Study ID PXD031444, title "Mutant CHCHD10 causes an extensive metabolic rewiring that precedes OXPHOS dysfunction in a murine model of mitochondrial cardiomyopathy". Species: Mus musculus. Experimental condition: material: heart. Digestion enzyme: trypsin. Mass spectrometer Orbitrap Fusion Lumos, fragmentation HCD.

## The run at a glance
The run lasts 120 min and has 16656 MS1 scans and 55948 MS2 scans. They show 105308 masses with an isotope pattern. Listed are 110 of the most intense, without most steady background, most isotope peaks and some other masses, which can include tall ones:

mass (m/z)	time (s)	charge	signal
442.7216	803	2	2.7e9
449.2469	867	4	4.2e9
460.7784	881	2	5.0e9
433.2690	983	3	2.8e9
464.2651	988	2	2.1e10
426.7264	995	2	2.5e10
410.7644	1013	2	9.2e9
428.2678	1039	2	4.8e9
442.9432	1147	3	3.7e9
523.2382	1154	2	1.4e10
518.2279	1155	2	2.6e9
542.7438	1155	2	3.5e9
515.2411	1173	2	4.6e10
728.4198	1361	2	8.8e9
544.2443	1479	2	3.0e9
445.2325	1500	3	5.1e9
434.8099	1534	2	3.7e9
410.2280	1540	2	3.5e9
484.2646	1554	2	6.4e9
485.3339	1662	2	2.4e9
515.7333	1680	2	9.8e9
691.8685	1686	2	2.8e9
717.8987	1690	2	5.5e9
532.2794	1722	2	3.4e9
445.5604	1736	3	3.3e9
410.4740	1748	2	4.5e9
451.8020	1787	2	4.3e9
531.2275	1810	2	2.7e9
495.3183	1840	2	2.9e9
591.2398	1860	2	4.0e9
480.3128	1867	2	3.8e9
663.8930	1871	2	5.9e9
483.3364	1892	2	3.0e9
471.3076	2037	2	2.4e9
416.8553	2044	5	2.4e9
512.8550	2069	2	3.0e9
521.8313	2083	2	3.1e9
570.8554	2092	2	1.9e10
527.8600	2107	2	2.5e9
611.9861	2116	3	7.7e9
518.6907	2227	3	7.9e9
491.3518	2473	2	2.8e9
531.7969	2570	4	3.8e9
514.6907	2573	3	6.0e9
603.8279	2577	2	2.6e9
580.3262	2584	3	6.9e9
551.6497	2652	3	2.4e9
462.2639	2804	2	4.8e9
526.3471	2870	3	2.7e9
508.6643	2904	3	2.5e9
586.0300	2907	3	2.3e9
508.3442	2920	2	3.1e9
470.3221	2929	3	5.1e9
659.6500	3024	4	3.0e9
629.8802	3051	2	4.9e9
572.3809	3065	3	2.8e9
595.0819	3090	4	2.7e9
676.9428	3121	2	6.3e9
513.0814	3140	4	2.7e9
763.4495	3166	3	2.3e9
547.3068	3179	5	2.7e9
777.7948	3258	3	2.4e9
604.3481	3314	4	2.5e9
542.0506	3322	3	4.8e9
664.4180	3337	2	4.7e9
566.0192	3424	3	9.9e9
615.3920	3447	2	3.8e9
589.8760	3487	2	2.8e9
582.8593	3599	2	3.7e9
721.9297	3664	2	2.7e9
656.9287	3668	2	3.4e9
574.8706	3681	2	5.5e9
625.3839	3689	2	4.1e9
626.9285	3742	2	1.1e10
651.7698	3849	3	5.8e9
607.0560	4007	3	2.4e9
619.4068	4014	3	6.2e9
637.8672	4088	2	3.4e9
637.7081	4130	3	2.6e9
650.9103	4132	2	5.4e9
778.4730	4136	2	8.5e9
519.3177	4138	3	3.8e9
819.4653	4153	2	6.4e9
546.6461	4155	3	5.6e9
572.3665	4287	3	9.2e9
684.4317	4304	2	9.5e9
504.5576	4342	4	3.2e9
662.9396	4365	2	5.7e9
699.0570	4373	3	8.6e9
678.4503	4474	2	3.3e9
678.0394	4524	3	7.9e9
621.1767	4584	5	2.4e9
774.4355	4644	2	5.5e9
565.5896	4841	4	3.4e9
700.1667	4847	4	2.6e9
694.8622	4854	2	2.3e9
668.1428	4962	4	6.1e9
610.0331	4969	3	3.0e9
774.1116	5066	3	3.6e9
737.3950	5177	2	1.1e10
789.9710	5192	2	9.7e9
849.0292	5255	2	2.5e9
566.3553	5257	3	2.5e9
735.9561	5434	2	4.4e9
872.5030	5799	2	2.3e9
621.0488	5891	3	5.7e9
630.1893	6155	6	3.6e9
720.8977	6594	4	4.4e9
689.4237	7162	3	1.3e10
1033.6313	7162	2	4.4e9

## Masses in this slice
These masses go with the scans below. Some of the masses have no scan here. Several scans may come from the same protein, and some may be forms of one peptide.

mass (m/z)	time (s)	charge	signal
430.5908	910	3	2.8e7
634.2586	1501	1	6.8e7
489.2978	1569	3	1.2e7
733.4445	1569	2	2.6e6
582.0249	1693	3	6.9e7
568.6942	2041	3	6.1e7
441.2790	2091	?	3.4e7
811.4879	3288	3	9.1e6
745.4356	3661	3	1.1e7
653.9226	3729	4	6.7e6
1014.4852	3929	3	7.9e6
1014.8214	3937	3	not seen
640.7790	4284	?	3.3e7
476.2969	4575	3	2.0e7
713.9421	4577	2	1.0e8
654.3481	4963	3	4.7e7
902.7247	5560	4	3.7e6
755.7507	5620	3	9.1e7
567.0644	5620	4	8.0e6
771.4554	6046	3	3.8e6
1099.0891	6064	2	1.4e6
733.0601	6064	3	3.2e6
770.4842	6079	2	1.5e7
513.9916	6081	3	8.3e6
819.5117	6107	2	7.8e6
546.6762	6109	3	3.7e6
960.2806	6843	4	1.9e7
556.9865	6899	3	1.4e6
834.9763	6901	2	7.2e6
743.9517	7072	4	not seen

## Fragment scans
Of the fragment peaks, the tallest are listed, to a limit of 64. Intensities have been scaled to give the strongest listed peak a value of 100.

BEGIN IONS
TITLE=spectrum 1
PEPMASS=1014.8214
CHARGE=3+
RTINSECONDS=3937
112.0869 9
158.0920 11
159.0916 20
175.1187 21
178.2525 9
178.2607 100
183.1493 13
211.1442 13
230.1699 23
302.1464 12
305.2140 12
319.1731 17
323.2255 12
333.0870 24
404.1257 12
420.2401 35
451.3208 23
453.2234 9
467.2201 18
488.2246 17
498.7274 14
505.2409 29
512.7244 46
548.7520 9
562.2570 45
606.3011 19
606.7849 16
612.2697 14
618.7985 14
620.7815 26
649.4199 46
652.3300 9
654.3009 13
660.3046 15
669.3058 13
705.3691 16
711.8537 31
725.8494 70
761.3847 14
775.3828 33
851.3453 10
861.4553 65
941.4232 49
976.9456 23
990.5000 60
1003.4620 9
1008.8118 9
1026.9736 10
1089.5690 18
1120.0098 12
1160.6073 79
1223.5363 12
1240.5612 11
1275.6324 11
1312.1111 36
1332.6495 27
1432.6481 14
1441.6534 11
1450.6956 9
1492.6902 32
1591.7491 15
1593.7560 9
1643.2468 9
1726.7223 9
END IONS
Peptide: (tmtpro)-DTC(cam)RGDSGSPLVC(cam)GDAVEGVVTWGSR isolated at M+1, probability 99%
Ion assignments:
| m/z | ion |
|---|---|
| 112.0869 | R-17 immonium |
| 158.0920 | y1-17 |
| 159.0916 | W immonium |
| 175.1187 | y1 |
| 183.1493 | internal PL-28 |
| 211.1442 | internal PL |
| 302.1464 | y3-17 |
| 305.2140 | tag ion |
| 319.1731 | y3 |
| 333.0870 | internal C(cam)GD |
| 404.1257 | internal C(cam)GDA |
| 420.2401 | b1 |
| 488.2246 | y4-17 |
| 505.2409 | b6^2 |
| 548.7520 | b7^2 |
| 606.3011 | y5 |
| 612.2697 | b9-17^2 |
| 620.7815 | b9^2 |
| 660.3046 | b10-18^2 |
| 669.3058 | b10^2 |
| 705.3691 | y6 |
| 725.8494 | b11^2 |
| 775.3828 | b12^2 |
| 861.4553 | y8 |
| 941.4232 | b15^2 |
| 976.9456 | b16^2 |
| 990.5000 | y9 |
| 1008.8118 | precursor-17^3 |
| 1089.5690 | y10 |
| 1160.6073 | y11 |
| 1223.5363 | b9-17 |
| 1240.5612 | b9 |
| 1275.6324 | y12 |
| 1332.6495 | y13 |
| 1450.6956 | b11 |
| 1492.6902 | y14 |
| 1591.7491 | y15 |

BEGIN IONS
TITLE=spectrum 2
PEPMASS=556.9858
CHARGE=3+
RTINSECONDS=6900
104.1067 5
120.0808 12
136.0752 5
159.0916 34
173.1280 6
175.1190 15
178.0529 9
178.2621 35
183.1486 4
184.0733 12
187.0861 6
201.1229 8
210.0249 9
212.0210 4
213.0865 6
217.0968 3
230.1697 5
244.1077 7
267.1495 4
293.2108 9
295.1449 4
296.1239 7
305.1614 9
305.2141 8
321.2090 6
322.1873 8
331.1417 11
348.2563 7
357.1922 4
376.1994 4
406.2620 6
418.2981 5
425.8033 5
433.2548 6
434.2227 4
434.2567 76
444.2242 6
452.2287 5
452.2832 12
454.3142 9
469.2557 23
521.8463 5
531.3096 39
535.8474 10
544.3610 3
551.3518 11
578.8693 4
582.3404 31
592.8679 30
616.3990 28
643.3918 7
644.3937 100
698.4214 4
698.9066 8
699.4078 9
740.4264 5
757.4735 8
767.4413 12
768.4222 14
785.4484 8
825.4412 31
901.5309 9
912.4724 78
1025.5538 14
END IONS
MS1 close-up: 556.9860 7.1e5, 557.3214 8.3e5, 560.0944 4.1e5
Peptide: (tmtpro)-EPLISGWLFFR, probability 99%
Ion assignments:
| m/z | ion |
|---|---|
| 120.0808 | F immonium |
| 159.0916 | W immonium |
| 173.1280 | internal IS-28 |
| 175.1190 | y1 |
| 201.1229 | internal IS |
| 244.1077 | internal GW |
| 267.1495 | internal FF-28 |
| 295.1449 | internal FF |
| 305.1614 | y2-17 |
| 305.2141 | tag ion |
| 322.1873 | y2 |
| 331.1417 | internal SGW |
| 357.1922 | internal GWL |
| 376.1994 | y5-17^2 |
| 406.2620 | a1 |
| 434.2567 | b1 |
| 444.2242 | internal ISGW |
| 452.2287 | y3-17 |
| 469.2557 | y3 |
| 531.3096 | b2 |
| 582.3404 | y4 |
| 616.3990 | a3 |
| 644.3937 | b3 |
| 757.4735 | b4 |
| 768.4222 | y5 |
| 825.4412 | y6 |
| 901.5309 | b6 |
| 912.4724 | y7 |
| 1025.5538 | y8 |

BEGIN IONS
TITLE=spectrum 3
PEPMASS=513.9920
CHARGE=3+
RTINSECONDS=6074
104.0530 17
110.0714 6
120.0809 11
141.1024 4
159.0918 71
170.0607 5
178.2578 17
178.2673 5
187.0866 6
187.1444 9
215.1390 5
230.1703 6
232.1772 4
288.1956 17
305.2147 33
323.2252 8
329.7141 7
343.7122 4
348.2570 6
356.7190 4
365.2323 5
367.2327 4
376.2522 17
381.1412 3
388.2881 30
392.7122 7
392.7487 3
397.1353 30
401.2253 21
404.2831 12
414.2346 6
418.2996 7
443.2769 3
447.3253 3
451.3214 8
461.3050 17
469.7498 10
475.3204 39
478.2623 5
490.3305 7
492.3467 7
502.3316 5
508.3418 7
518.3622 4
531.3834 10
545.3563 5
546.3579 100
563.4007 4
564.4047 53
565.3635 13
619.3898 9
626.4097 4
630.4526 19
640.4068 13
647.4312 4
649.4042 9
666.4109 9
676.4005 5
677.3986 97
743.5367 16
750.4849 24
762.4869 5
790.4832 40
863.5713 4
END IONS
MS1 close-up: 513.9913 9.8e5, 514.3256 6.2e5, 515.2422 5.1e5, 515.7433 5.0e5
Peptide: (tmtpro)-AVAMLWK(tmtpro)L, probability 99%
Ion assignments:
| m/z | ion |
|---|---|
| 104.0530 | M immonium |
| 159.0918 | W immonium |
| 305.2147 | tag ion |
| 348.2570 | a1 |
| 367.2327 | y3-17^2 |
| 376.2522 | b1 |
| 447.3253 | a2 |
| 475.3204 | b2 |
| 518.3622 | a3 |
| 546.3579 | b3 |
| 564.4047 | y2 |
| 619.3898 | internal WK(tmtpro) |
| 649.4042 | a4 |
| 677.3986 | b4 |
| 750.4849 | y3 |
| 762.4869 | a5 |
| 790.4832 | b5 |
| 863.5713 | y4 |

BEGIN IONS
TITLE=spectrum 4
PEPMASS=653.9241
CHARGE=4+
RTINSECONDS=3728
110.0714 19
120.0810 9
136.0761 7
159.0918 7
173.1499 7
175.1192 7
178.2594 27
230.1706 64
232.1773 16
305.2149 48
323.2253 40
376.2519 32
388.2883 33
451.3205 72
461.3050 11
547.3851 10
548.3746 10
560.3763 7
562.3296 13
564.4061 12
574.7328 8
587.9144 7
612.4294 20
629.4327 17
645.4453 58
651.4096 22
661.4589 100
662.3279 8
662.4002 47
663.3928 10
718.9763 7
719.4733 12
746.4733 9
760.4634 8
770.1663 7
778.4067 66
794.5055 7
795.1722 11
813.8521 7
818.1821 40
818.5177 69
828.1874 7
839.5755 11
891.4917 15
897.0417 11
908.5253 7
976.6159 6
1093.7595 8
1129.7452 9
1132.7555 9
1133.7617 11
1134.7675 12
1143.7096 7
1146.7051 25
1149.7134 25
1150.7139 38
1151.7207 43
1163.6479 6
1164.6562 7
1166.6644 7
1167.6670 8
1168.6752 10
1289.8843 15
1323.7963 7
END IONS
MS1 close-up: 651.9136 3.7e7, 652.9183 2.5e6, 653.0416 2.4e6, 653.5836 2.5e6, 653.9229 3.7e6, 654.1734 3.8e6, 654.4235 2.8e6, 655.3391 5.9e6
Peptide: (tmtpro)-AWTDIK(tmtpro)PVK(tmtpro)PIK(tmtpro), probability 99%
Ion assignments:
| m/z | ion |
|---|---|
| 159.0918 | W immonium |
| 305.2149 | tag ion |
| 376.2519 | b1 |
| 451.3205 | y1 |
| 547.3851 | y4^2 |
| 562.3296 | b2 |
| 564.4061 | y2 |
| 574.7328 | y7^3 |
| 612.4294 | y8^3 |
| 629.4327 | internal K(tmtpro)PV |
| 645.4453 | y6^2 |
| 651.4096 | b9^3 |
| 661.4589 | y3 |
| 662.4002 | b6^2 |
| 746.4733 | y11^3 |
| 760.4634 | b8^2 |
| 778.4067 | b4 |
| 891.4917 | b5 |
| 976.6159 | b9^2 |
| 1093.7595 | y4 |
| 1289.8843 | y6 |
| 1323.7963 | b6 |

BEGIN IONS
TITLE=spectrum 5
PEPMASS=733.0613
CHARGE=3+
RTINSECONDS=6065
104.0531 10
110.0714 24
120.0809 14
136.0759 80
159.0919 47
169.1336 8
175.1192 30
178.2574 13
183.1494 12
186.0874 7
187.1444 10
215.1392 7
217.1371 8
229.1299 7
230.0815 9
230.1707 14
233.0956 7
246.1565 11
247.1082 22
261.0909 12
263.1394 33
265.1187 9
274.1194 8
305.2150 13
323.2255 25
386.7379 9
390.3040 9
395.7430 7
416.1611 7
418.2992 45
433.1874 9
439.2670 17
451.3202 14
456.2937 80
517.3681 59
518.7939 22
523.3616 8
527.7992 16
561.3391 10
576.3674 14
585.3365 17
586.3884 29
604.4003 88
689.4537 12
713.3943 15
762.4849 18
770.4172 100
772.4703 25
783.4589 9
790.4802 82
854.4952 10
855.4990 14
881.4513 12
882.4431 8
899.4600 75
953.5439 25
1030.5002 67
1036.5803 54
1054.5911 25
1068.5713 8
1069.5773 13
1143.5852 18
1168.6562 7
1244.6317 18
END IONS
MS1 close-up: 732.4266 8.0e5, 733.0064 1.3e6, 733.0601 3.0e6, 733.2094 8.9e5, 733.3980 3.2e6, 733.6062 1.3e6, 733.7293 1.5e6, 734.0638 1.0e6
Peptide: (tmtpro)-LVSWYTLMEGQEPIAR, probability 99%
Ion assignments:
| m/z | ion |
|---|---|
| 104.0531 | M immonium |
| 136.0759 | Y immonium |
| 159.0919 | W immonium |
| 175.1192 | y1 |
| 186.0874 | internal GQ |
| 187.1444 | internal TL-28 |
| 215.1392 | internal TL |
| 229.1299 | y2-17 |
| 233.0956 | internal ME-28 |
| 246.1565 | y2 |
| 247.1082 | internal YT-18 |
| 261.0909 | internal ME |
| 265.1187 | internal YT |
| 274.1194 | internal SW |
| 305.2150 | tag ion |
| 390.3040 | a1 |
| 418.2992 | b1 |
| 439.2670 | y4-17 |
| 456.2937 | y4 |
| 517.3681 | b2 |
| 585.3365 | y5 |
| 586.3884 | b3-18 |
| 604.4003 | b3 |
| 713.3943 | y6 |
| 762.4849 | a4 |
| 770.4172 | y7 |
| 772.4703 | b4-18 |
| 790.4802 | b4 |
| 881.4513 | y8-18 |
| 899.4600 | y8 |
| 953.5439 | b5 |
| 1030.5002 | y9 |
| 1036.5803 | b6-18 |
| 1054.5911 | b6 |
| 1143.5852 | y10 |
| 1244.6317 | y11 |

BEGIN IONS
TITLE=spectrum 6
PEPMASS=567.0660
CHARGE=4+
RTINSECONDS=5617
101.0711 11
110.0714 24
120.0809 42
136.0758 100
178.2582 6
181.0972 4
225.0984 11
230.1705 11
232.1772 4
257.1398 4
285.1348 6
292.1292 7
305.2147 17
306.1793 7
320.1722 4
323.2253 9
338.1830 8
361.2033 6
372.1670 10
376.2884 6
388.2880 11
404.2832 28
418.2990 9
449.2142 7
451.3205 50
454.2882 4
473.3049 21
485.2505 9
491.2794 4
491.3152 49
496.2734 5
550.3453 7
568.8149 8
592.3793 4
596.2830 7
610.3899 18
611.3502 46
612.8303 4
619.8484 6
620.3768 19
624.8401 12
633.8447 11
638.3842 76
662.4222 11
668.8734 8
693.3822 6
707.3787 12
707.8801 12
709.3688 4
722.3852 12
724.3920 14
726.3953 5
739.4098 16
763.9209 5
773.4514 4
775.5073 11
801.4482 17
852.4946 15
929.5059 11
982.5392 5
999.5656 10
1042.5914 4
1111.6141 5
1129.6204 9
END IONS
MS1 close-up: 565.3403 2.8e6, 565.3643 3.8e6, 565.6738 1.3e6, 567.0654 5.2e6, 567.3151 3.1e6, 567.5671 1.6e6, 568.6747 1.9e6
Peptide: (tmtpro)-VSFYQLSHFLQC(cam)K(tmtpro), probability 99%
Ion assignments:
| m/z | ion |
|---|---|
| 101.0711 | Q immonium |
| 110.0714 | H immonium |
| 120.0809 | F immonium |
| 136.0758 | Y immonium |
| 225.0984 | internal SH |
| 257.1398 | internal HF-28 |
| 285.1348 | internal HF |
| 292.1292 | internal YQ |
| 305.2147 | tag ion |
| 306.1793 | y2^2 |
| 320.1722 | internal LSH-18 |
| 338.1830 | internal LSH |
| 372.1670 | internal SHF |
| 376.2884 | a1 |
| 404.2832 | b1 |
| 451.3205 | y1 |
| 473.3049 | b2-18 |
| 485.2505 | internal LSHF |
| 491.3152 | b2 |
| 568.8149 | y6^2 |
| 610.3899 | a3 |
| 611.3502 | y2 |
| 620.3768 | b3-18 |
| 624.8401 | b8-18^2 |
| 633.8447 | b8^2 |
| 638.3842 | b3 |
| 668.8734 | y8^2 |
| 707.3787 | b9^2 |
| 707.8801 | b9^2 M+1 |
| 722.3852 | y3-17 |
| 724.3920 | y9-17^2 |
| 739.4098 | y3 |
| 763.9209 | b10^2 |
| 773.4514 | a4 |
| 801.4482 | b4 |
| 852.4946 | y4 |
| 929.5059 | b5 |
| 982.5392 | y5-17 |
| 999.5656 | y5 |
| 1042.5914 | b6 |
| 1111.6141 | b7-18 |
| 1129.6204 | b7 |

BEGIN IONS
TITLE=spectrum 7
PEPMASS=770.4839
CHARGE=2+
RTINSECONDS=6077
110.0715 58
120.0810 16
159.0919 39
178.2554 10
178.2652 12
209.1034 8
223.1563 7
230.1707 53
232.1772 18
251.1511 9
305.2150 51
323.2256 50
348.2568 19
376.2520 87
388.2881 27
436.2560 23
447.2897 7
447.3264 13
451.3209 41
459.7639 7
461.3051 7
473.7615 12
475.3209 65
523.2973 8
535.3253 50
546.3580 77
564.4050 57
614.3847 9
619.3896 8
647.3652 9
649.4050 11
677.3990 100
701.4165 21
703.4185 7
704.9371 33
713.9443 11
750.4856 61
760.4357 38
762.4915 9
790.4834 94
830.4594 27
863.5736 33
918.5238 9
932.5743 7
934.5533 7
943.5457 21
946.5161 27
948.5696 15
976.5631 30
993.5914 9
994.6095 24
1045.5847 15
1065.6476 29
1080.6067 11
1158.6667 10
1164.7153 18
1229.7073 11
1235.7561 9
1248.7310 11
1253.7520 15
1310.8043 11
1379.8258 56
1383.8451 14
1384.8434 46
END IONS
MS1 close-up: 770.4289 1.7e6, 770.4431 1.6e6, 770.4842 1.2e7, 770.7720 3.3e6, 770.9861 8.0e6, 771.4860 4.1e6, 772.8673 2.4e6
Same neutral mass as scan 3, in a different charge state and at about the same time. Shared peaks include scan 3's b1, b2, b3, b4, b5, y2, y3 and y4.
Peptide: (tmtpro)-AVAMLWK(tmtpro)L, probability 99%
Ion assignments:
| m/z | ion |
|---|---|
| 159.0919 | W immonium |
| 305.2150 | tag ion |
| 348.2568 | a1 |
| 376.2520 | b1 |
| 447.3264 | a2 |
| 475.3209 | b2 |
| 546.3580 | b3 |
| 564.4050 | y2 |
| 619.3896 | internal WK(tmtpro) |
| 649.4050 | a4 |
| 677.3990 | b4 |
| 704.9371 | b7^2 |
| 750.4856 | y3 |
| 762.4915 | a5 |
| 790.4834 | b5 |
| 863.5736 | y4 |
| 948.5696 | a6 |
| 976.5631 | b6 |
| 994.6095 | y5 |
| 1065.6476 | y6 |
| 1164.7153 | y7 |

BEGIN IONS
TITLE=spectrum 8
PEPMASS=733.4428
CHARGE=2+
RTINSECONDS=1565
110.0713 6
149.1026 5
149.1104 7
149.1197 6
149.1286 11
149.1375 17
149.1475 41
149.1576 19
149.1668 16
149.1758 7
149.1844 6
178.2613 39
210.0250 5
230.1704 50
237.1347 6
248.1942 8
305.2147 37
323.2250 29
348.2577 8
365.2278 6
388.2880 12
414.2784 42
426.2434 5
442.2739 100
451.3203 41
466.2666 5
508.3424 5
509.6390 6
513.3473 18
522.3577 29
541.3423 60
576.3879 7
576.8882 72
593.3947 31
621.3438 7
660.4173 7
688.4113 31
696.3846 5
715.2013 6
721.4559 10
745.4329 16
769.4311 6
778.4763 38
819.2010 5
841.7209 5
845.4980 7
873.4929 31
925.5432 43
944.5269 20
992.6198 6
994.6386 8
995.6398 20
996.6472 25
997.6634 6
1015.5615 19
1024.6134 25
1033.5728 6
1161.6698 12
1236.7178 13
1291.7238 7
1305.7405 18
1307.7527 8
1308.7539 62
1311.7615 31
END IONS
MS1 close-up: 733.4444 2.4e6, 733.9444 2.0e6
Peptide: (tmtpro)-HVFGQAAK(tmtpro), probability 99%
Ion assignments:
| m/z | ion |
|---|---|
| 110.0713 | H immonium |
| 305.2147 | tag ion |
| 414.2784 | a1 |
| 442.2739 | b1 |
| 451.3203 | y1 |
| 513.3473 | a2 |
| 522.3577 | y2 |
| 541.3423 | b2 |
| 593.3947 | y3 |
| 660.4173 | a3 |
| 688.4113 | b3 |
| 721.4559 | y4 |
| 745.4329 | b4 |
| 778.4763 | y5 |
| 845.4980 | a5 |
| 873.4929 | b5 |
| 925.5432 | y6 |
| 944.5269 | b6 |
| 1015.5615 | b7 |
| 1024.6134 | y7 |

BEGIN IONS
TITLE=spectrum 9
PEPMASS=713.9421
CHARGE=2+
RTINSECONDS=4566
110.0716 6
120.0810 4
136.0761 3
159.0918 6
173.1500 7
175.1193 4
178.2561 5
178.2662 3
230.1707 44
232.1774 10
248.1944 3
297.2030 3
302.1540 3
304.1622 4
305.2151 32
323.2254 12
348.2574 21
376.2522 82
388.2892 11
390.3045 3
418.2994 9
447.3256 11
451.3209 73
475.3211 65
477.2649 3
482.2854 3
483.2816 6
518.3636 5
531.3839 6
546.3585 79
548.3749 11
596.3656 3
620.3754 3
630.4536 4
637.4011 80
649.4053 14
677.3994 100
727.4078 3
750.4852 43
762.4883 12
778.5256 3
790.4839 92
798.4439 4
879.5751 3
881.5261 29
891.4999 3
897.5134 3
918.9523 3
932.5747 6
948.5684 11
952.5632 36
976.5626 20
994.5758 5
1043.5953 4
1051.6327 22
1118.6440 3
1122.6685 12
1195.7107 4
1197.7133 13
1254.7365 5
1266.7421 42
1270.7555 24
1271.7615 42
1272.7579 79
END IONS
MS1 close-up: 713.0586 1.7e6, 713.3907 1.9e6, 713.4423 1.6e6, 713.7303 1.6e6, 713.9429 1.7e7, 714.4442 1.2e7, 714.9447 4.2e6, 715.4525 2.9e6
Against scan 7, this peptide measures about 113.08 Da lighter. Recurring here: that scan's b1, b2, b3, b4, b5 and b6. Moved by the same mass: that scan's y2 to 451.3209 (y1 here), y3 to 637.4011 (y2 here), y4 to 750.4852 (y3 here), y5 to 881.5261 (y4 here), y6 to 952.5632 (y5 here).
Peptide: (tmtpro)-AVAMLWK(tmtpro), probability 99%
Ion assignments:
| m/z | ion |
|---|---|
| 159.0918 | W immonium |
| 302.1540 | internal VAM |
| 305.2151 | tag ion |
| 348.2574 | a1 |
| 376.2522 | b1 |
| 447.3256 | a2 |
| 451.3209 | y1 |
| 475.3211 | b2 |
| 518.3636 | a3 |
| 546.3585 | b3 |
| 620.3754 | y2-17 |
| 637.4011 | y2 |
| 649.4053 | a4 |
| 677.3994 | b4 |
| 750.4852 | y3 |
| 762.4883 | a5 |
| 790.4839 | b5 |
| 881.5261 | y4 |
| 948.5684 | a6 |
| 952.5632 | y5 |
| 976.5626 | b6 |
| 1051.6327 | y6 |

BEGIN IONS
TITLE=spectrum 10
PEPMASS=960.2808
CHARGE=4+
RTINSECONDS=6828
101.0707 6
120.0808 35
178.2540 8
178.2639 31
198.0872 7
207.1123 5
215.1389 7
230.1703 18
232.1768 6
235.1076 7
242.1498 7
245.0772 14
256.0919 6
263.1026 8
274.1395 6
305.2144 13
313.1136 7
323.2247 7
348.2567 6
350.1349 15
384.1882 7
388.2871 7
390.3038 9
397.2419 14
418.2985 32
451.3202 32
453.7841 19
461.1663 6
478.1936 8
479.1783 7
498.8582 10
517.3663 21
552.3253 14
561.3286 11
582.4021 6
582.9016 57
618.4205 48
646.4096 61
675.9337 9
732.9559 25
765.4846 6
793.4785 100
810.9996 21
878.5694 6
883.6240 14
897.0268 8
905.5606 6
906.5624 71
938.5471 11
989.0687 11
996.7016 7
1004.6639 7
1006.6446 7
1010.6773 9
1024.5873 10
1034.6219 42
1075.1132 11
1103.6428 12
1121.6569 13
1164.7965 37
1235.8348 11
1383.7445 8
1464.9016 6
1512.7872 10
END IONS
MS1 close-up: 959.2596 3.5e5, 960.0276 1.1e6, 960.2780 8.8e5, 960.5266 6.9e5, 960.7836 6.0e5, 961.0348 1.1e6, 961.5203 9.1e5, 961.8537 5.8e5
Peptide: (tmtpro)-IVEFLQSFDEITAM(ox)TGDGVNDAPALK(tmtpro)K(tmtpro), probability 99%
Ion assignments:
| m/z | ion |
|---|---|
| 101.0707 | Q immonium |
| 120.0808 | F immonium |
| 207.1123 | internal SF-28 |
| 215.1389 | internal IT |
| 235.1076 | internal SF |
| 242.1498 | internal LQ |
| 245.0772 | internal DE |
| 263.1026 | internal FD |
| 305.2144 | tag ion |
| 350.1349 | internal SFD |
| 390.3038 | a1 |
| 418.2985 | b1 |
| 451.3202 | y1 |
| 478.1936 | internal QSFD |
| 479.1783 | internal SFDE |
| 498.8582 | y3^2 |
| 517.3663 | b2 |
| 582.9016 | y5^2 |
| 618.4205 | y6^2 |
| 646.4096 | b3 |
| 675.9337 | y7^2 |
| 732.9559 | y8^2 |
| 765.4846 | a4 |
| 793.4785 | b4 |
| 810.9996 | y10^2 |
| 878.5694 | a5 |
| 883.6240 | y2 |
| 897.0268 | y12^2 |
| 906.5624 | b5 |
| 938.5471 | y13-18^2 |
| 996.7016 | y3 |
| 1034.6219 | b6 |
| 1103.6428 | b7-18 |
| 1121.6569 | b7 |
| 1164.7965 | y5 |
| 1235.8348 | y6 |
| 1383.7445 | b9 |
| 1464.9016 | y8 |
| 1512.7872 | b10 |

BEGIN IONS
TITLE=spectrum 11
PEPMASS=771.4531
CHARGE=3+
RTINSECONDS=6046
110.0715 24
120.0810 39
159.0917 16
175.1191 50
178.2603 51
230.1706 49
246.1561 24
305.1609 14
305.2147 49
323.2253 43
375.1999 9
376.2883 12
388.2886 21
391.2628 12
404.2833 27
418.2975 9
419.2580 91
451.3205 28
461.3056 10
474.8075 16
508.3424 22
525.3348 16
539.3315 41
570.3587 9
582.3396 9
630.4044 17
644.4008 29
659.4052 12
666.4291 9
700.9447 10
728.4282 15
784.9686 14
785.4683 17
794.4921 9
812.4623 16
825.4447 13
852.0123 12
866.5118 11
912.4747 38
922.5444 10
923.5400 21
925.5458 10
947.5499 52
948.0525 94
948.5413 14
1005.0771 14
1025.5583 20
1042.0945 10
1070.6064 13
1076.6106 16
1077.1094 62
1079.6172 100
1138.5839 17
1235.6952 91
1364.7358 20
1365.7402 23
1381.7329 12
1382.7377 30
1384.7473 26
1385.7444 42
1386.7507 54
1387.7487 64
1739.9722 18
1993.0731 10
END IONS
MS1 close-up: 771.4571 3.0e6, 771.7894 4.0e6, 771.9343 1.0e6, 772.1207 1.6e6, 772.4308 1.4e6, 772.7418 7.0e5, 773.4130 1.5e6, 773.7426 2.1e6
Against scan 2, the neutral mass is about 643.40 Da heavier. Shared peaks include that scan's y1, y4, y6, y7 and y8.
Peptide: (tmtpro)-NPK(tmtpro)EPLISGWLFFR, probability 99%
Ion assignments:
| m/z | ion |
|---|---|
| 120.0810 | F immonium |
| 159.0917 | W immonium |
| 175.1191 | y1 |
| 305.1609 | y2-17 |
| 305.2147 | tag ion |
| 391.2628 | a1 |
| 419.2580 | b1 |
| 474.8075 | b3^2 |
| 539.3315 | b4^2 |
| 582.3396 | y4 |
| 644.4008 | b6^2 |
| 659.4052 | internal PK(tmtpro)E |
| 700.9447 | b7^2 |
| 825.4447 | y6 |
| 912.4747 | y7 |
| 922.5444 | b11^2 |
| 947.5499 | y13^2 |
| 948.0525 | y13^2 M+1 |
| 1025.5583 | y8 |
| 1235.6952 | y10 |
| 1364.7358 | y11 |
| 1365.7402 | y11 M+1 |
Likely co-fragmented peptide: (tmtpro)-VFFNILEEAR/2 at m/z 771.44, with y2 246.1561, y3 375.1999, b4 812.4623, b5 925.5458, y9 1138.5839

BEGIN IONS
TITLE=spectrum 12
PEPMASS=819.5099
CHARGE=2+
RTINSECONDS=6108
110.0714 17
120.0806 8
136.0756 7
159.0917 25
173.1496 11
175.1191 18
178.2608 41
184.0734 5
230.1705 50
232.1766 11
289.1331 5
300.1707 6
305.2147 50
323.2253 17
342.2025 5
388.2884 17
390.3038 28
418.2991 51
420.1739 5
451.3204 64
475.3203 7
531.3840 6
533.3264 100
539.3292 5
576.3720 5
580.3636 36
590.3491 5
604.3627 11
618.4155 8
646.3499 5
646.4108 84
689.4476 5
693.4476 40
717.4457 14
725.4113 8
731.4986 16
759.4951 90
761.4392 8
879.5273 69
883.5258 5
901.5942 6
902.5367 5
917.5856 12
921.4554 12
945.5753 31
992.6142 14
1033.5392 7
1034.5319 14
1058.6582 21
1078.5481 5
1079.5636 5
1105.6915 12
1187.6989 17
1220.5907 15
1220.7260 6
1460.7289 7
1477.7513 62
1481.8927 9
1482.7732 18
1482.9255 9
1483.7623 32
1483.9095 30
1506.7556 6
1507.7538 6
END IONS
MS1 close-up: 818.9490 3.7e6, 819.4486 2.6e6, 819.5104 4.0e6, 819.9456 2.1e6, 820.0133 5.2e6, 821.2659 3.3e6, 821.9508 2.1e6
Peptide: (tmtpro)-LDLIWLEK(tmtpro), probability 99%
Ion assignments:
| m/z | ion |
|---|---|
| 159.0917 | W immonium |
| 300.1707 | internal IW |
| 305.2147 | tag ion |
| 342.2025 | internal DLI |
| 390.3038 | a1 |
| 418.2991 | b1 |
| 451.3204 | y1 |
| 533.3264 | b2 |
| 580.3636 | y2 |
| 618.4155 | a3 |
| 646.4108 | b3 |
| 693.4476 | y3 |
| 731.4986 | a4 |
| 759.4951 | b4 |
| 879.5273 | y4 |
| 917.5856 | a5 |
| 945.5753 | b5 |
| 992.6142 | y5 |
| 1058.6582 | b6 |
| 1105.6915 | y6 |
| 1187.6989 | b7 |
| 1220.7260 | y7 |

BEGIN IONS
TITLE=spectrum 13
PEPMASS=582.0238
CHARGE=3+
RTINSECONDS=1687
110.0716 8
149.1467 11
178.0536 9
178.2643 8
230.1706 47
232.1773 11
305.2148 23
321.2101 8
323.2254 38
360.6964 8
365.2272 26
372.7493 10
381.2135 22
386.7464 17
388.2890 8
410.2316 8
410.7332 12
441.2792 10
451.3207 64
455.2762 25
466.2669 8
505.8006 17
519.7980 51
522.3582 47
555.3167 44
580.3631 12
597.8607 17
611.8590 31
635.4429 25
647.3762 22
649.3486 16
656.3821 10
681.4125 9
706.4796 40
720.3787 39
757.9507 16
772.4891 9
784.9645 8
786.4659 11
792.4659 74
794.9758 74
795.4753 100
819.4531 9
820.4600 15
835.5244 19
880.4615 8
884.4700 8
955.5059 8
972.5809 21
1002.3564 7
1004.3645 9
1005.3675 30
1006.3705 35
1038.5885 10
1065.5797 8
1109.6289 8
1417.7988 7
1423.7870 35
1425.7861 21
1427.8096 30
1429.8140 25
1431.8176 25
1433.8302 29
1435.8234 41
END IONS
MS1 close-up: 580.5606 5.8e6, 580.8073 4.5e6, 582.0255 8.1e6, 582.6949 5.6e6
Peptide: (tmtpro)-SQ(-nh3)DPIIPALAK(tmtpro), probability 30%
Ion assignments:
| m/z | ion |
|---|---|
| 305.2148 | tag ion |
| 451.3207 | y1 |
| 522.3582 | y2 |
| 635.4429 | y3 |
| 706.4796 | y4 |
| 1038.5885 | b7 |
| 1109.6289 | b8 |

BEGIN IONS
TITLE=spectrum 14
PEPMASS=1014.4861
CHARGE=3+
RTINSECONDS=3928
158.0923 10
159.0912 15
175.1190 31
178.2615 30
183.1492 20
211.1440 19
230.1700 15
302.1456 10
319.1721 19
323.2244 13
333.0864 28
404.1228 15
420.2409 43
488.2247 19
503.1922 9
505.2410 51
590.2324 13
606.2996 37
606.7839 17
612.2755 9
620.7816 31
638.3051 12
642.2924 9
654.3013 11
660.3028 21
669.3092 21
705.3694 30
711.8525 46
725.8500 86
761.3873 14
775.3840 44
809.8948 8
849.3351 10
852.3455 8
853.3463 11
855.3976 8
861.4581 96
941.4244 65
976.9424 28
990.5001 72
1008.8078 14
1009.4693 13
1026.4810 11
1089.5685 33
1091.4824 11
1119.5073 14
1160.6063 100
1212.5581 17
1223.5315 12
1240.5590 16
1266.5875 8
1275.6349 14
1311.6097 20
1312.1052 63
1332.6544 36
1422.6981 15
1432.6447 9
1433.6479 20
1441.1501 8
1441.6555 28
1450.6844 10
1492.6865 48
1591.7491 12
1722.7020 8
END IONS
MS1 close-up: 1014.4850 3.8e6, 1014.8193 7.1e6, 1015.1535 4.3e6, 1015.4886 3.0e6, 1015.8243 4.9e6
Peptide: (tmtpro)-DTC(cam)RGDSGSPLVC(cam)GDAVEGVVTWGSR, probability 99%
Ion assignments:
| m/z | ion |
|---|---|
| 158.0923 | y1-17 |
| 159.0912 | W immonium |
| 175.1190 | y1 |
| 183.1492 | internal PL-28 |
| 211.1440 | internal PL |
| 302.1456 | y3-17 |
| 319.1721 | y3 |
| 333.0864 | internal C(cam)GD |
| 404.1228 | internal C(cam)GDA |
| 420.2409 | b1 |
| 488.2247 | y4-17 |
| 505.2410 | b6^2 |
| 606.2996 | y5 |
| 620.7816 | b9^2 |
| 642.2924 | internal PLVC(cam)GD |
| 660.3028 | b10-18^2 |
| 669.3092 | b10^2 |
| 705.3694 | y6 |
| 725.8500 | b11^2 |
| 775.3840 | b12^2 |
| 855.3976 | b13^2 |
| 861.4581 | y8 |
| 941.4244 | b15^2 |
| 976.9424 | b16^2 |
| 990.5001 | y9 |
| 1008.8078 | precursor-17^3 |
| 1009.4693 | b6 |
| 1026.4810 | b17^2 |
| 1089.5685 | y10 |
| 1119.5073 | b19^2 |
| 1160.6063 | y11 |
| 1212.5581 | a9 |
| 1223.5315 | b9-17 |
| 1240.5590 | b9 |
| 1275.6349 | y12 |
| 1311.6097 | y25^2 |
| 1332.6544 | y13 |
| 1422.6981 | a11 |
| 1450.6844 | b11 |
| 1492.6865 | y14 |
| 1591.7491 | y15 |

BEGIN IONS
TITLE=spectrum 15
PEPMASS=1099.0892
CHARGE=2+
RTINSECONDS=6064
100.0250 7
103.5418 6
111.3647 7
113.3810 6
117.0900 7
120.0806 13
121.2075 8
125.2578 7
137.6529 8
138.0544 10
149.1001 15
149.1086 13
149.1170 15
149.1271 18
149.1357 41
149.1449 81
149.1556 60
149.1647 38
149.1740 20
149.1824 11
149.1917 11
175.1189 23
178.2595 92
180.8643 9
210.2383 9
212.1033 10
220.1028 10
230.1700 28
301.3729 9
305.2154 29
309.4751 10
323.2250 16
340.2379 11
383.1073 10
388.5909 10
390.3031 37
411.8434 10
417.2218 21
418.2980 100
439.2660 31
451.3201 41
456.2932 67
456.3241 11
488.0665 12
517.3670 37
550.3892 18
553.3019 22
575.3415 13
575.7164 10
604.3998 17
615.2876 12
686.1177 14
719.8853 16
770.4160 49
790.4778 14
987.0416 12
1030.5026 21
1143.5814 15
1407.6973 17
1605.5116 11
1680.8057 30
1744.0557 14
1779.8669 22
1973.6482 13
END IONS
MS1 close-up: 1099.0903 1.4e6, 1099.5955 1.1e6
Same neutral mass as scan 5, at another charge and at about the same time. The peaks in common include scan 5's b2, b3, b4, y1, y4, y7, y9 and y10.
Peptide: (tmtpro)-LVSWYTLMEGQEPIAR, probability 99%
Ion assignments:
| m/z | ion |
|---|---|
| 175.1189 | y1 |
| 305.2154 | tag ion |
| 390.3031 | a1 |
| 418.2980 | b1 |
| 439.2660 | y4-17 |
| 456.2932 | y4 |
| 517.3670 | b2 |
| 604.3998 | b3 |
| 770.4160 | y7 |
| 790.4778 | b4 |
| 1030.5026 | y9 |
| 1143.5814 | y10 |
| 1407.6973 | y12 |
| 1680.8057 | y14 |
| 1779.8669 | y15 |

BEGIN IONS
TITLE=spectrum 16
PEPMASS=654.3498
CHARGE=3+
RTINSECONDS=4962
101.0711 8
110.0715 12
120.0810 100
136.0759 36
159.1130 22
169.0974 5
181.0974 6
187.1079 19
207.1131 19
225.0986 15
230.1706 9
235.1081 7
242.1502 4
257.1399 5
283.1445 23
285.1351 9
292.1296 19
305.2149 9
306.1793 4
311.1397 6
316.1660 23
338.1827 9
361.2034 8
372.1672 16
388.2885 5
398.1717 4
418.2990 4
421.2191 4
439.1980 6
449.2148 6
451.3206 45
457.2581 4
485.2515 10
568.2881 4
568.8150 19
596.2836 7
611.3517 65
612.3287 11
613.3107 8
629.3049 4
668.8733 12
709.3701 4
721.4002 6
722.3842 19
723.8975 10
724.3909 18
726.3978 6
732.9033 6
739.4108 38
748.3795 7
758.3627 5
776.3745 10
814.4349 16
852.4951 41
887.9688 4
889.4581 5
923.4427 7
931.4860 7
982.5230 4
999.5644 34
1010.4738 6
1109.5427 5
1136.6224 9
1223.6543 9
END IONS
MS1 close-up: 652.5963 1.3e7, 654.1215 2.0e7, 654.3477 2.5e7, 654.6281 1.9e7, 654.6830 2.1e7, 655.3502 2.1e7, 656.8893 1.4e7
Relative to scan 6, this peptide measures about 304.21 Da lighter. Recurring here: scan 6's y1, y2, y2^2, y3, y4, y5, y6^2 and y8^2. Moved by the same mass: that scan's b2 to 187.1079.
Peptide: VSFYQLSHFLQC(cam)K(tmtpro), probability 99%
Ion assignments:
| m/z | ion |
|---|---|
| 101.0711 | Q immonium |
| 110.0715 | H immonium |
| 120.0810 | F immonium |
| 136.0759 | Y immonium |
| 159.1130 | a2 |
| 169.0974 | b2-18 |
| 187.1079 | b2 |
| 207.1131 | internal SF-28 |
| 225.0986 | internal SH |
| 235.1081 | internal SF |
| 242.1502 | internal QL |
| 257.1399 | internal HF-28 |
| 283.1445 | internal FY-28 |
| 285.1351 | internal HF |
| 292.1296 | internal YQ |
| 305.2149 | tag ion |
| 306.1793 | y2^2 |
| 311.1397 | internal FY |
| 316.1660 | b3-18 |
| 338.1827 | internal LSH |
| 372.1672 | internal SHF |
| 398.1717 | internal SFY |
| 439.1980 | internal FYQ |
| 451.3206 | y1 |
| 485.2515 | internal LSHF |
| 568.8150 | y6^2 |
| 611.3517 | y2 |
| 612.3287 | y7^2 |
| 668.8733 | y8^2 |
| 721.4002 | y3-18 |
| 722.3842 | y3-17 |
| 723.8975 | y9-18^2 |
| 724.3909 | y9-17^2 |
| 732.9033 | y9^2 |
| 739.4108 | y3 |
| 814.4349 | y10^2 |
| 852.4951 | y4 |
| 887.9688 | y11^2 |
| 931.4860 | y12^2 |
| 999.5644 | y5 |
| 1109.5427 | b9 |
| 1136.6224 | y6 |
| 1223.6543 | y7 |

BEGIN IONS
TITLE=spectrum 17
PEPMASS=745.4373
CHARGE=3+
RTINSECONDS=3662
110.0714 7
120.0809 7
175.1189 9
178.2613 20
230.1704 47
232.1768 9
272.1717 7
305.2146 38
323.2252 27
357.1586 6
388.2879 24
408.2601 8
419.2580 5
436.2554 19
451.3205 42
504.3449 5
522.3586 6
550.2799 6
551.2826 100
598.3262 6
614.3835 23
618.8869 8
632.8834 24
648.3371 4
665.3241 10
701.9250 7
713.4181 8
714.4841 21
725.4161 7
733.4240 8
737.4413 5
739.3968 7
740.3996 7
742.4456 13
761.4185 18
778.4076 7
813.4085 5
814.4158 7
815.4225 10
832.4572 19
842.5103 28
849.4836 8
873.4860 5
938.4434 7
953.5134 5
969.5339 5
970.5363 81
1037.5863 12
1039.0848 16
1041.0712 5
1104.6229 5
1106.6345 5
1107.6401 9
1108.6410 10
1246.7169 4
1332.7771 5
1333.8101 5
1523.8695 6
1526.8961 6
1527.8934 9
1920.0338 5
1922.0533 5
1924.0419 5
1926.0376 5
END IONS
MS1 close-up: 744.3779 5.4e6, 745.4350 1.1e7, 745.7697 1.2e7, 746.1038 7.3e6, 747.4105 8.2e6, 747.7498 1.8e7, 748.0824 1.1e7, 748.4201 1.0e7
Peptide: (tmtpro)-MDPLAK(tmtpro)PMQYK(tmtpro), probability 99%
Ion assignments:
| m/z | ion |
|---|---|
| 305.2146 | tag ion |
| 357.1586 | internal PMQ |
| 408.2601 | a1 |
| 436.2554 | b1 |
| 451.3205 | y1 |
| 504.3449 | internal AK(tmtpro) |
| 551.2826 | b2 |
| 614.3835 | y2 |
| 632.8834 | b6^2 |
| 648.3371 | b3 |
| 701.9250 | y6^2 |
| 714.4841 | internal PLAK(tmtpro) |
| 725.4161 | y3-17 |
| 733.4240 | a4 |
| 737.4413 | y7^2 |
| 742.4456 | y3 |
| 761.4185 | b4 |
| 832.4572 | b5 |
| 842.5103 | y9^2 |
| 873.4860 | y4 |
| 953.5134 | y5-17 |
| 970.5363 | y5 |

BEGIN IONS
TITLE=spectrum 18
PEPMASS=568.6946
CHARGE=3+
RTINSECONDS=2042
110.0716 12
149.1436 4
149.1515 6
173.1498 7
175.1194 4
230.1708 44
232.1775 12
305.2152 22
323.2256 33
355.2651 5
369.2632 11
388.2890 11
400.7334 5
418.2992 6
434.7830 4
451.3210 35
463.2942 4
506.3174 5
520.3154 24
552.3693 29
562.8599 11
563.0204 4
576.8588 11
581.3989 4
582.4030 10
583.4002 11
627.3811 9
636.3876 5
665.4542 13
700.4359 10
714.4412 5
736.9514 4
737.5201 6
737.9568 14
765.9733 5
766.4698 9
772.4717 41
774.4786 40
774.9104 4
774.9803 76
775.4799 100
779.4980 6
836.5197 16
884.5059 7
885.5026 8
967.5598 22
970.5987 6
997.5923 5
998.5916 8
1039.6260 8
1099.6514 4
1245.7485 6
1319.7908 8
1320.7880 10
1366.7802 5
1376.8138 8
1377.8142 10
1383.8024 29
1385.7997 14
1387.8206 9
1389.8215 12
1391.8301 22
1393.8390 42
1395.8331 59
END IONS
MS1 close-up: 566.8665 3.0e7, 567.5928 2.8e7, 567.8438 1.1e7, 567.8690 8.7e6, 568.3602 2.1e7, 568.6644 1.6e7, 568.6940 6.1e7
Peptide: (tmtpro)-K(tmtpro)MGNITK(tmtpro), probability 99%
Ion assignments:
| m/z | ion |
|---|---|
| 305.2152 | tag ion |
| 369.2632 | b1^2 |
| 434.7830 | b2^2 |
| 451.3210 | y1 |
| 463.2942 | b3^2 |
| 520.3154 | b4^2 |
| 552.3693 | y2 |
| 563.0204 | precursor-17^3 |
| 576.8588 | b5^2 |
| 627.3811 | b6^2 |
| 665.4542 | y3 |
| 737.5201 | b1 |
| 779.4980 | y4 |
| 836.5197 | y5 |
| 967.5598 | y6 |
| 1039.6260 | b4 |

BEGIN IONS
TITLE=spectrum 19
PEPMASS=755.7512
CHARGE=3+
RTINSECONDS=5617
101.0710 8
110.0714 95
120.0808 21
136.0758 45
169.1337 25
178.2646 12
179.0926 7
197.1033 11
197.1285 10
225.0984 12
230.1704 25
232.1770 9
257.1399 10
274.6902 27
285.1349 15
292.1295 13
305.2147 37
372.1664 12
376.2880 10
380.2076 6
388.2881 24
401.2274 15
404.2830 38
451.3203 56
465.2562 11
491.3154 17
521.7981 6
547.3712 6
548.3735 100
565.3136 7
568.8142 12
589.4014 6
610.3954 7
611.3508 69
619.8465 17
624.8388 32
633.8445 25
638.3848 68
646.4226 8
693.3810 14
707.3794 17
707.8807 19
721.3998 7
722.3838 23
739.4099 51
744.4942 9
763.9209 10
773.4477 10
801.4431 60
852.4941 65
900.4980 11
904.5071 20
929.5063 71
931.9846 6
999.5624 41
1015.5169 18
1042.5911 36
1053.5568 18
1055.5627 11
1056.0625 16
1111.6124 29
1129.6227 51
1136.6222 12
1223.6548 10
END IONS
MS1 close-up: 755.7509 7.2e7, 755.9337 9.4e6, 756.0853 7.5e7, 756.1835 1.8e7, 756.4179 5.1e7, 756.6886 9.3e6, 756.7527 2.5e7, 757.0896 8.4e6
Same neutral mass as scan 6, in a different charge state and at about the same time. The peaks in common include scan 6's b9^2, b10^2, y1, y2, y3, y4, y5 and y6^2.
Peptide: (tmtpro)-VSFYQLSHFLQC(cam)K(tmtpro), probability 99%
Ion assignments:
| m/z | ion |
|---|---|
| 101.0710 | Q immonium |
| 110.0714 | H immonium |
| 120.0808 | F immonium |
| 136.0758 | Y immonium |
| 197.1033 | internal SH-28 |
| 225.0984 | internal SH |
| 257.1399 | internal HF-28 |
| 285.1349 | internal HF |
| 292.1295 | internal YQ |
| 305.2147 | tag ion |
| 372.1664 | internal SHF |
| 376.2880 | a1 |
| 404.2830 | b1 |
| 451.3203 | y1 |
| 491.3154 | b2 |
| 568.8142 | y6^2 |
| 610.3954 | a3 |
| 611.3508 | y2 |
| 624.8388 | b8-18^2 |
| 633.8445 | b8^2 |
| 638.3848 | b3 |
| 707.3794 | b9^2 |
| 707.8807 | b9^2 M+1 |
| 721.3998 | y3-18 |
| 722.3838 | y3-17 |
| 739.4099 | y3 |
| 763.9209 | b10^2 |
| 773.4477 | a4 |
| 801.4431 | b4 |
| 852.4941 | y4 |
| 929.5063 | b5 |
| 999.5624 | y5 |
| 1042.5911 | b6 |
| 1111.6124 | b7-18 |
| 1129.6227 | b7 |
| 1136.6222 | y6 |
| 1223.6548 | y7 |

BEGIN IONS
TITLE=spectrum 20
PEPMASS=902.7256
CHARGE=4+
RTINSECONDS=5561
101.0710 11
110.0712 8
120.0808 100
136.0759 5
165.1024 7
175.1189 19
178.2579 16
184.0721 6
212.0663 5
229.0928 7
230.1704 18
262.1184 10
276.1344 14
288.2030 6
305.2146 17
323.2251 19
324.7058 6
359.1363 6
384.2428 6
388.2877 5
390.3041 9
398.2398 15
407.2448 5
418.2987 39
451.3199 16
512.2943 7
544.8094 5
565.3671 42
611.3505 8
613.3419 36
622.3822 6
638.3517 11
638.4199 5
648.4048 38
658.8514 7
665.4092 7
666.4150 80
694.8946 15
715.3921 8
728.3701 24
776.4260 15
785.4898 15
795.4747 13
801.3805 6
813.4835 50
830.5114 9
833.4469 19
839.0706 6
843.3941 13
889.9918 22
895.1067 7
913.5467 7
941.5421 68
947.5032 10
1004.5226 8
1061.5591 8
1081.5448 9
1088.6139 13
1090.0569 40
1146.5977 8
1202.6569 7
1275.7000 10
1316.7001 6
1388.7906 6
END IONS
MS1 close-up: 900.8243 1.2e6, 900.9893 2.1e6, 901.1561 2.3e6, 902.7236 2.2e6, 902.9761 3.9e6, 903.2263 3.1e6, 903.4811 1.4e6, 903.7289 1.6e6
Peptide: (tmtpro)-LFTFQFNNLGNNDINYIK(tmtpro)DDTSHIR, probability 99%
Ion assignments:
| m/z | ion |
|---|---|
| 101.0710 | Q immonium |
| 110.0712 | H immonium |
| 120.0808 | F immonium |
| 136.0759 | Y immonium |
| 175.1189 | y1 |
| 229.0928 | internal NN |
| 262.1184 | internal FN |
| 276.1344 | internal FQ |
| 288.2030 | y2 |
| 305.2146 | tag ion |
| 390.3041 | a1 |
| 418.2987 | b1 |
| 512.2943 | y4 |
| 565.3671 | b2 |
| 613.3419 | y5 |
| 638.3517 | y8^2 |
| 638.4199 | a3 |
| 648.4048 | b3-18 |
| 666.4150 | b3 |
| 694.8946 | y9^2 |
| 728.3701 | y6 |
| 776.4260 | y10^2 |
| 785.4898 | a4 |
| 795.4747 | b4-18 |
| 813.4835 | b4 |
| 833.4469 | y11^2 |
| 843.3941 | y7 |
| 889.9918 | y12^2 |
| 913.5467 | a5 |
| 941.5421 | b5 |
| 947.5032 | y13^2 |
| 1004.5226 | y14^2 |
| 1081.5448 | y16-17^2 |
| 1088.6139 | b6 |
| 1090.0569 | y16^2 |
| 1146.5977 | y17^2 |
| 1202.6569 | b7 |
| 1275.7000 | y8 |
| 1316.7001 | b8 |
| 1388.7906 | y9 |

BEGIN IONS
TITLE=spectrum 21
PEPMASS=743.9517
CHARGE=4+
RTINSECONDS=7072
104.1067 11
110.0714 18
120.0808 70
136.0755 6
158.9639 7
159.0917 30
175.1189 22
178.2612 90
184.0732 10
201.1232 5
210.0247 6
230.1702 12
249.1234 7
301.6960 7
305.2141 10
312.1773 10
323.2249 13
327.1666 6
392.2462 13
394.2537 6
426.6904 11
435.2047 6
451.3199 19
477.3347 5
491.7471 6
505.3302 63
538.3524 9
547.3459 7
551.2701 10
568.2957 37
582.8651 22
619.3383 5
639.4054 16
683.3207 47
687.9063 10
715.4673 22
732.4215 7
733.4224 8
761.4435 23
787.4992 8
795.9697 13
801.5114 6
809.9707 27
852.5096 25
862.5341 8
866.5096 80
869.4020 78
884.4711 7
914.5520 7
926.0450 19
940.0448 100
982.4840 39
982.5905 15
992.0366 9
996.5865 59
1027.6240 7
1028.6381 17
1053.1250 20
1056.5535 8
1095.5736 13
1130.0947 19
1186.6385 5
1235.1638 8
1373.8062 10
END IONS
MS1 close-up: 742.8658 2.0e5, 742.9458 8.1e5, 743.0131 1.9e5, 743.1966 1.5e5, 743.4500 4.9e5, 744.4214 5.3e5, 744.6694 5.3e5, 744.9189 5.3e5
Peptide: no confident match
Some peaks fit a peptide that may have been co-isolated: (tmtpro)-SLPIFEVQRPFLFLLWDQQHR/4 at m/z 744.17, with y1 175.1189, y2 312.1773, b2 505.3302, y4 568.2957, y5 683.3207, b4 715.4673, b5 862.5341, y6 869.4020, y7 982.4840, y8 1095.5736

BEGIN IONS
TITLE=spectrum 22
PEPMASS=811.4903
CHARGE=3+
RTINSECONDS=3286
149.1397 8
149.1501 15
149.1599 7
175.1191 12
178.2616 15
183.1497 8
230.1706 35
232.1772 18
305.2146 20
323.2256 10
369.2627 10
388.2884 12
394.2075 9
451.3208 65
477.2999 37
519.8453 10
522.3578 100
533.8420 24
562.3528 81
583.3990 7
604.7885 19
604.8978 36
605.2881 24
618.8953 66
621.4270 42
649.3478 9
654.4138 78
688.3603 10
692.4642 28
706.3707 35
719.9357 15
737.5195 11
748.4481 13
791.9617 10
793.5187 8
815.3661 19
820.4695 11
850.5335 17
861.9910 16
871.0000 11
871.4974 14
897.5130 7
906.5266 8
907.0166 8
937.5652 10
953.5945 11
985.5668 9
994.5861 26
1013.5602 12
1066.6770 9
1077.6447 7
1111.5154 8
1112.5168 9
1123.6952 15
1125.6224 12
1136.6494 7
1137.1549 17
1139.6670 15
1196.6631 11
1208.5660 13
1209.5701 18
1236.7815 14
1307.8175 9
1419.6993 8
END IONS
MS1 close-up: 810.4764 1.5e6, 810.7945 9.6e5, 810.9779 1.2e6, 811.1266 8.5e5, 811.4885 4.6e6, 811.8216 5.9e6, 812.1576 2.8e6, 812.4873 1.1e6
Peptide: (tmtpro)-K(tmtpro)SEIGIAMGSGTAVAK(tmtpro), probability 90%
Ion assignments:
| m/z | ion |
|---|---|
| 305.2146 | tag ion |
| 369.2627 | b1^2 |
| 451.3208 | y1 |
| 477.2999 | b3^2 |
| 522.3578 | y2 |
| 533.8420 | b4^2 |
| 562.3528 | b5^2 |
| 618.8953 | b6^2 |
| 621.4270 | y3 |
| 654.4138 | b7^2 |
| 692.4642 | y4 |
| 719.9357 | b8^2 |
| 737.5195 | b1 |
| 748.4481 | b9^2 |
| 791.9617 | b10^2 |
| 793.5187 | y5 |
| 820.4695 | b11^2 |
| 850.5335 | y6 |
| 861.9910 | b12-18^2 |
| 871.0000 | b12^2 |
| 871.4974 | b12^2 M+1 |
| 897.5130 | b13-18^2 |
| 937.5652 | y7 |
| 953.5945 | b3 |
| 994.5861 | y8 |
| 1066.6770 | b4 |
| 1123.6952 | b5 |
| 1125.6224 | y9 |
| 1196.6631 | y10 |
| 1236.7815 | b6 |
| 1307.8175 | b7 |

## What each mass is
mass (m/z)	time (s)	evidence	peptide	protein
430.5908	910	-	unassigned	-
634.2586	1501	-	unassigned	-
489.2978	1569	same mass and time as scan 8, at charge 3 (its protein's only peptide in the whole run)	(tmtpro)-HVFGQAAK(tmtpro)	Coro6 (rests on one peptide)
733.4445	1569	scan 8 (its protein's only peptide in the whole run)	(tmtpro)-HVFGQAAK(tmtpro)	Coro6 (rests on one peptide)
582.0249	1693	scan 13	(tmtpro)-SQ(-nh3)DPIIPALAK(tmtpro) (only a guess)	Map6, if the peptide is right
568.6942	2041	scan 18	(tmtpro)-K(tmtpro)MGNITK(tmtpro)	Mtnd5
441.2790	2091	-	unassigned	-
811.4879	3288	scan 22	(tmtpro)-K(tmtpro)SEIGIAMGSGTAVAK(tmtpro)	Atp2a2
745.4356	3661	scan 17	(tmtpro)-MDPLAK(tmtpro)PMQYK(tmtpro)	Usp15
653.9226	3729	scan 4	(tmtpro)-AWTDIK(tmtpro)PVK(tmtpro)PIK(tmtpro)	Map6
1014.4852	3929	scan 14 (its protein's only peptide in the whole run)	(tmtpro)-DTC(cam)RGDSGSPLVC(cam)GDAVEGVVTWGSR	Cfd (rests on one peptide)
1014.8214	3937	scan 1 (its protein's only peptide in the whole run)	(tmtpro)-DTC(cam)RGDSGSPLVC(cam)GDAVEGVVTWGSR isolated at M+1	Cfd (rests on one peptide)
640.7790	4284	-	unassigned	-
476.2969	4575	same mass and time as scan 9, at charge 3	(tmtpro)-AVAMLWK(tmtpro)	Sdhd
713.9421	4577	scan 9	(tmtpro)-AVAMLWK(tmtpro)	Sdhd
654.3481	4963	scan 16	VSFYQLSHFLQC(cam)K(tmtpro)	Atp2a2
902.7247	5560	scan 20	(tmtpro)-LFTFQFNNLGNNDINYIK(tmtpro)DDTSHIR	Usp15
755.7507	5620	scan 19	(tmtpro)-VSFYQLSHFLQC(cam)K(tmtpro)	Atp2a2
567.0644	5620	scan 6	(tmtpro)-VSFYQLSHFLQC(cam)K(tmtpro)	Atp2a2
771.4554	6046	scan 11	(tmtpro)-NPK(tmtpro)EPLISGWLFFR	Atp2a2
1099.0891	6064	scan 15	(tmtpro)-LVSWYTLMEGQEPIAR	Usp15
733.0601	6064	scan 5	(tmtpro)-LVSWYTLMEGQEPIAR	Usp15
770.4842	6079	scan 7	(tmtpro)-AVAMLWK(tmtpro)L	Sdhd
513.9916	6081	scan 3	(tmtpro)-AVAMLWK(tmtpro)L	Sdhd
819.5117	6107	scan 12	(tmtpro)-LDLIWLEK(tmtpro)	Mtnd5
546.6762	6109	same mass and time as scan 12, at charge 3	(tmtpro)-LDLIWLEK(tmtpro)	Mtnd5
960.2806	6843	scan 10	(tmtpro)-IVEFLQSFDEITAM(ox)TGDGVNDAPALK(tmtpro)K(tmtpro)	Atp2a2
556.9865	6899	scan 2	(tmtpro)-EPLISGWLFFR	Atp2a2 (or a close relative)
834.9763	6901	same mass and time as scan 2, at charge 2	(tmtpro)-EPLISGWLFFR	Atp2a2 (or a close relative)
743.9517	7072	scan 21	unassigned	-

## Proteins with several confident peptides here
- Scans 2, 6, 10, 11, 16, 19 and 22: 5 peptides of Sarcoplasmic/endoplasmic reticulum calcium ATPase 2 (Atp2a2, O55143). These scans cover residues 686-727, 822-835 and 864-876 of its 1044 residues. 1 of the peptides could also come from a close relative.
- Scans 3, 7 and 9: 2 peptides of Succinate dehydrogenase [ubiquinone] cytochrome b small subunit, mitochondrial (Sdhd, Q9CXV1). These scans cover residues 152-159 of its 159 residues.
- Scans 5, 15, 17 and 20: 3 peptides of Ubiquitin carboxyl-terminal hydrolase 15 (Usp15, Q8R5H1). These scans cover residues 100-115, 483-493 and 711-735 of its 981 residues.
- Scans 12 and 18: 2 peptides of NADH-ubiquinone oxidoreductase chain 5 (Mtnd5, P03921). These scans cover residues 358-364 and 553-560 of its 607 residues.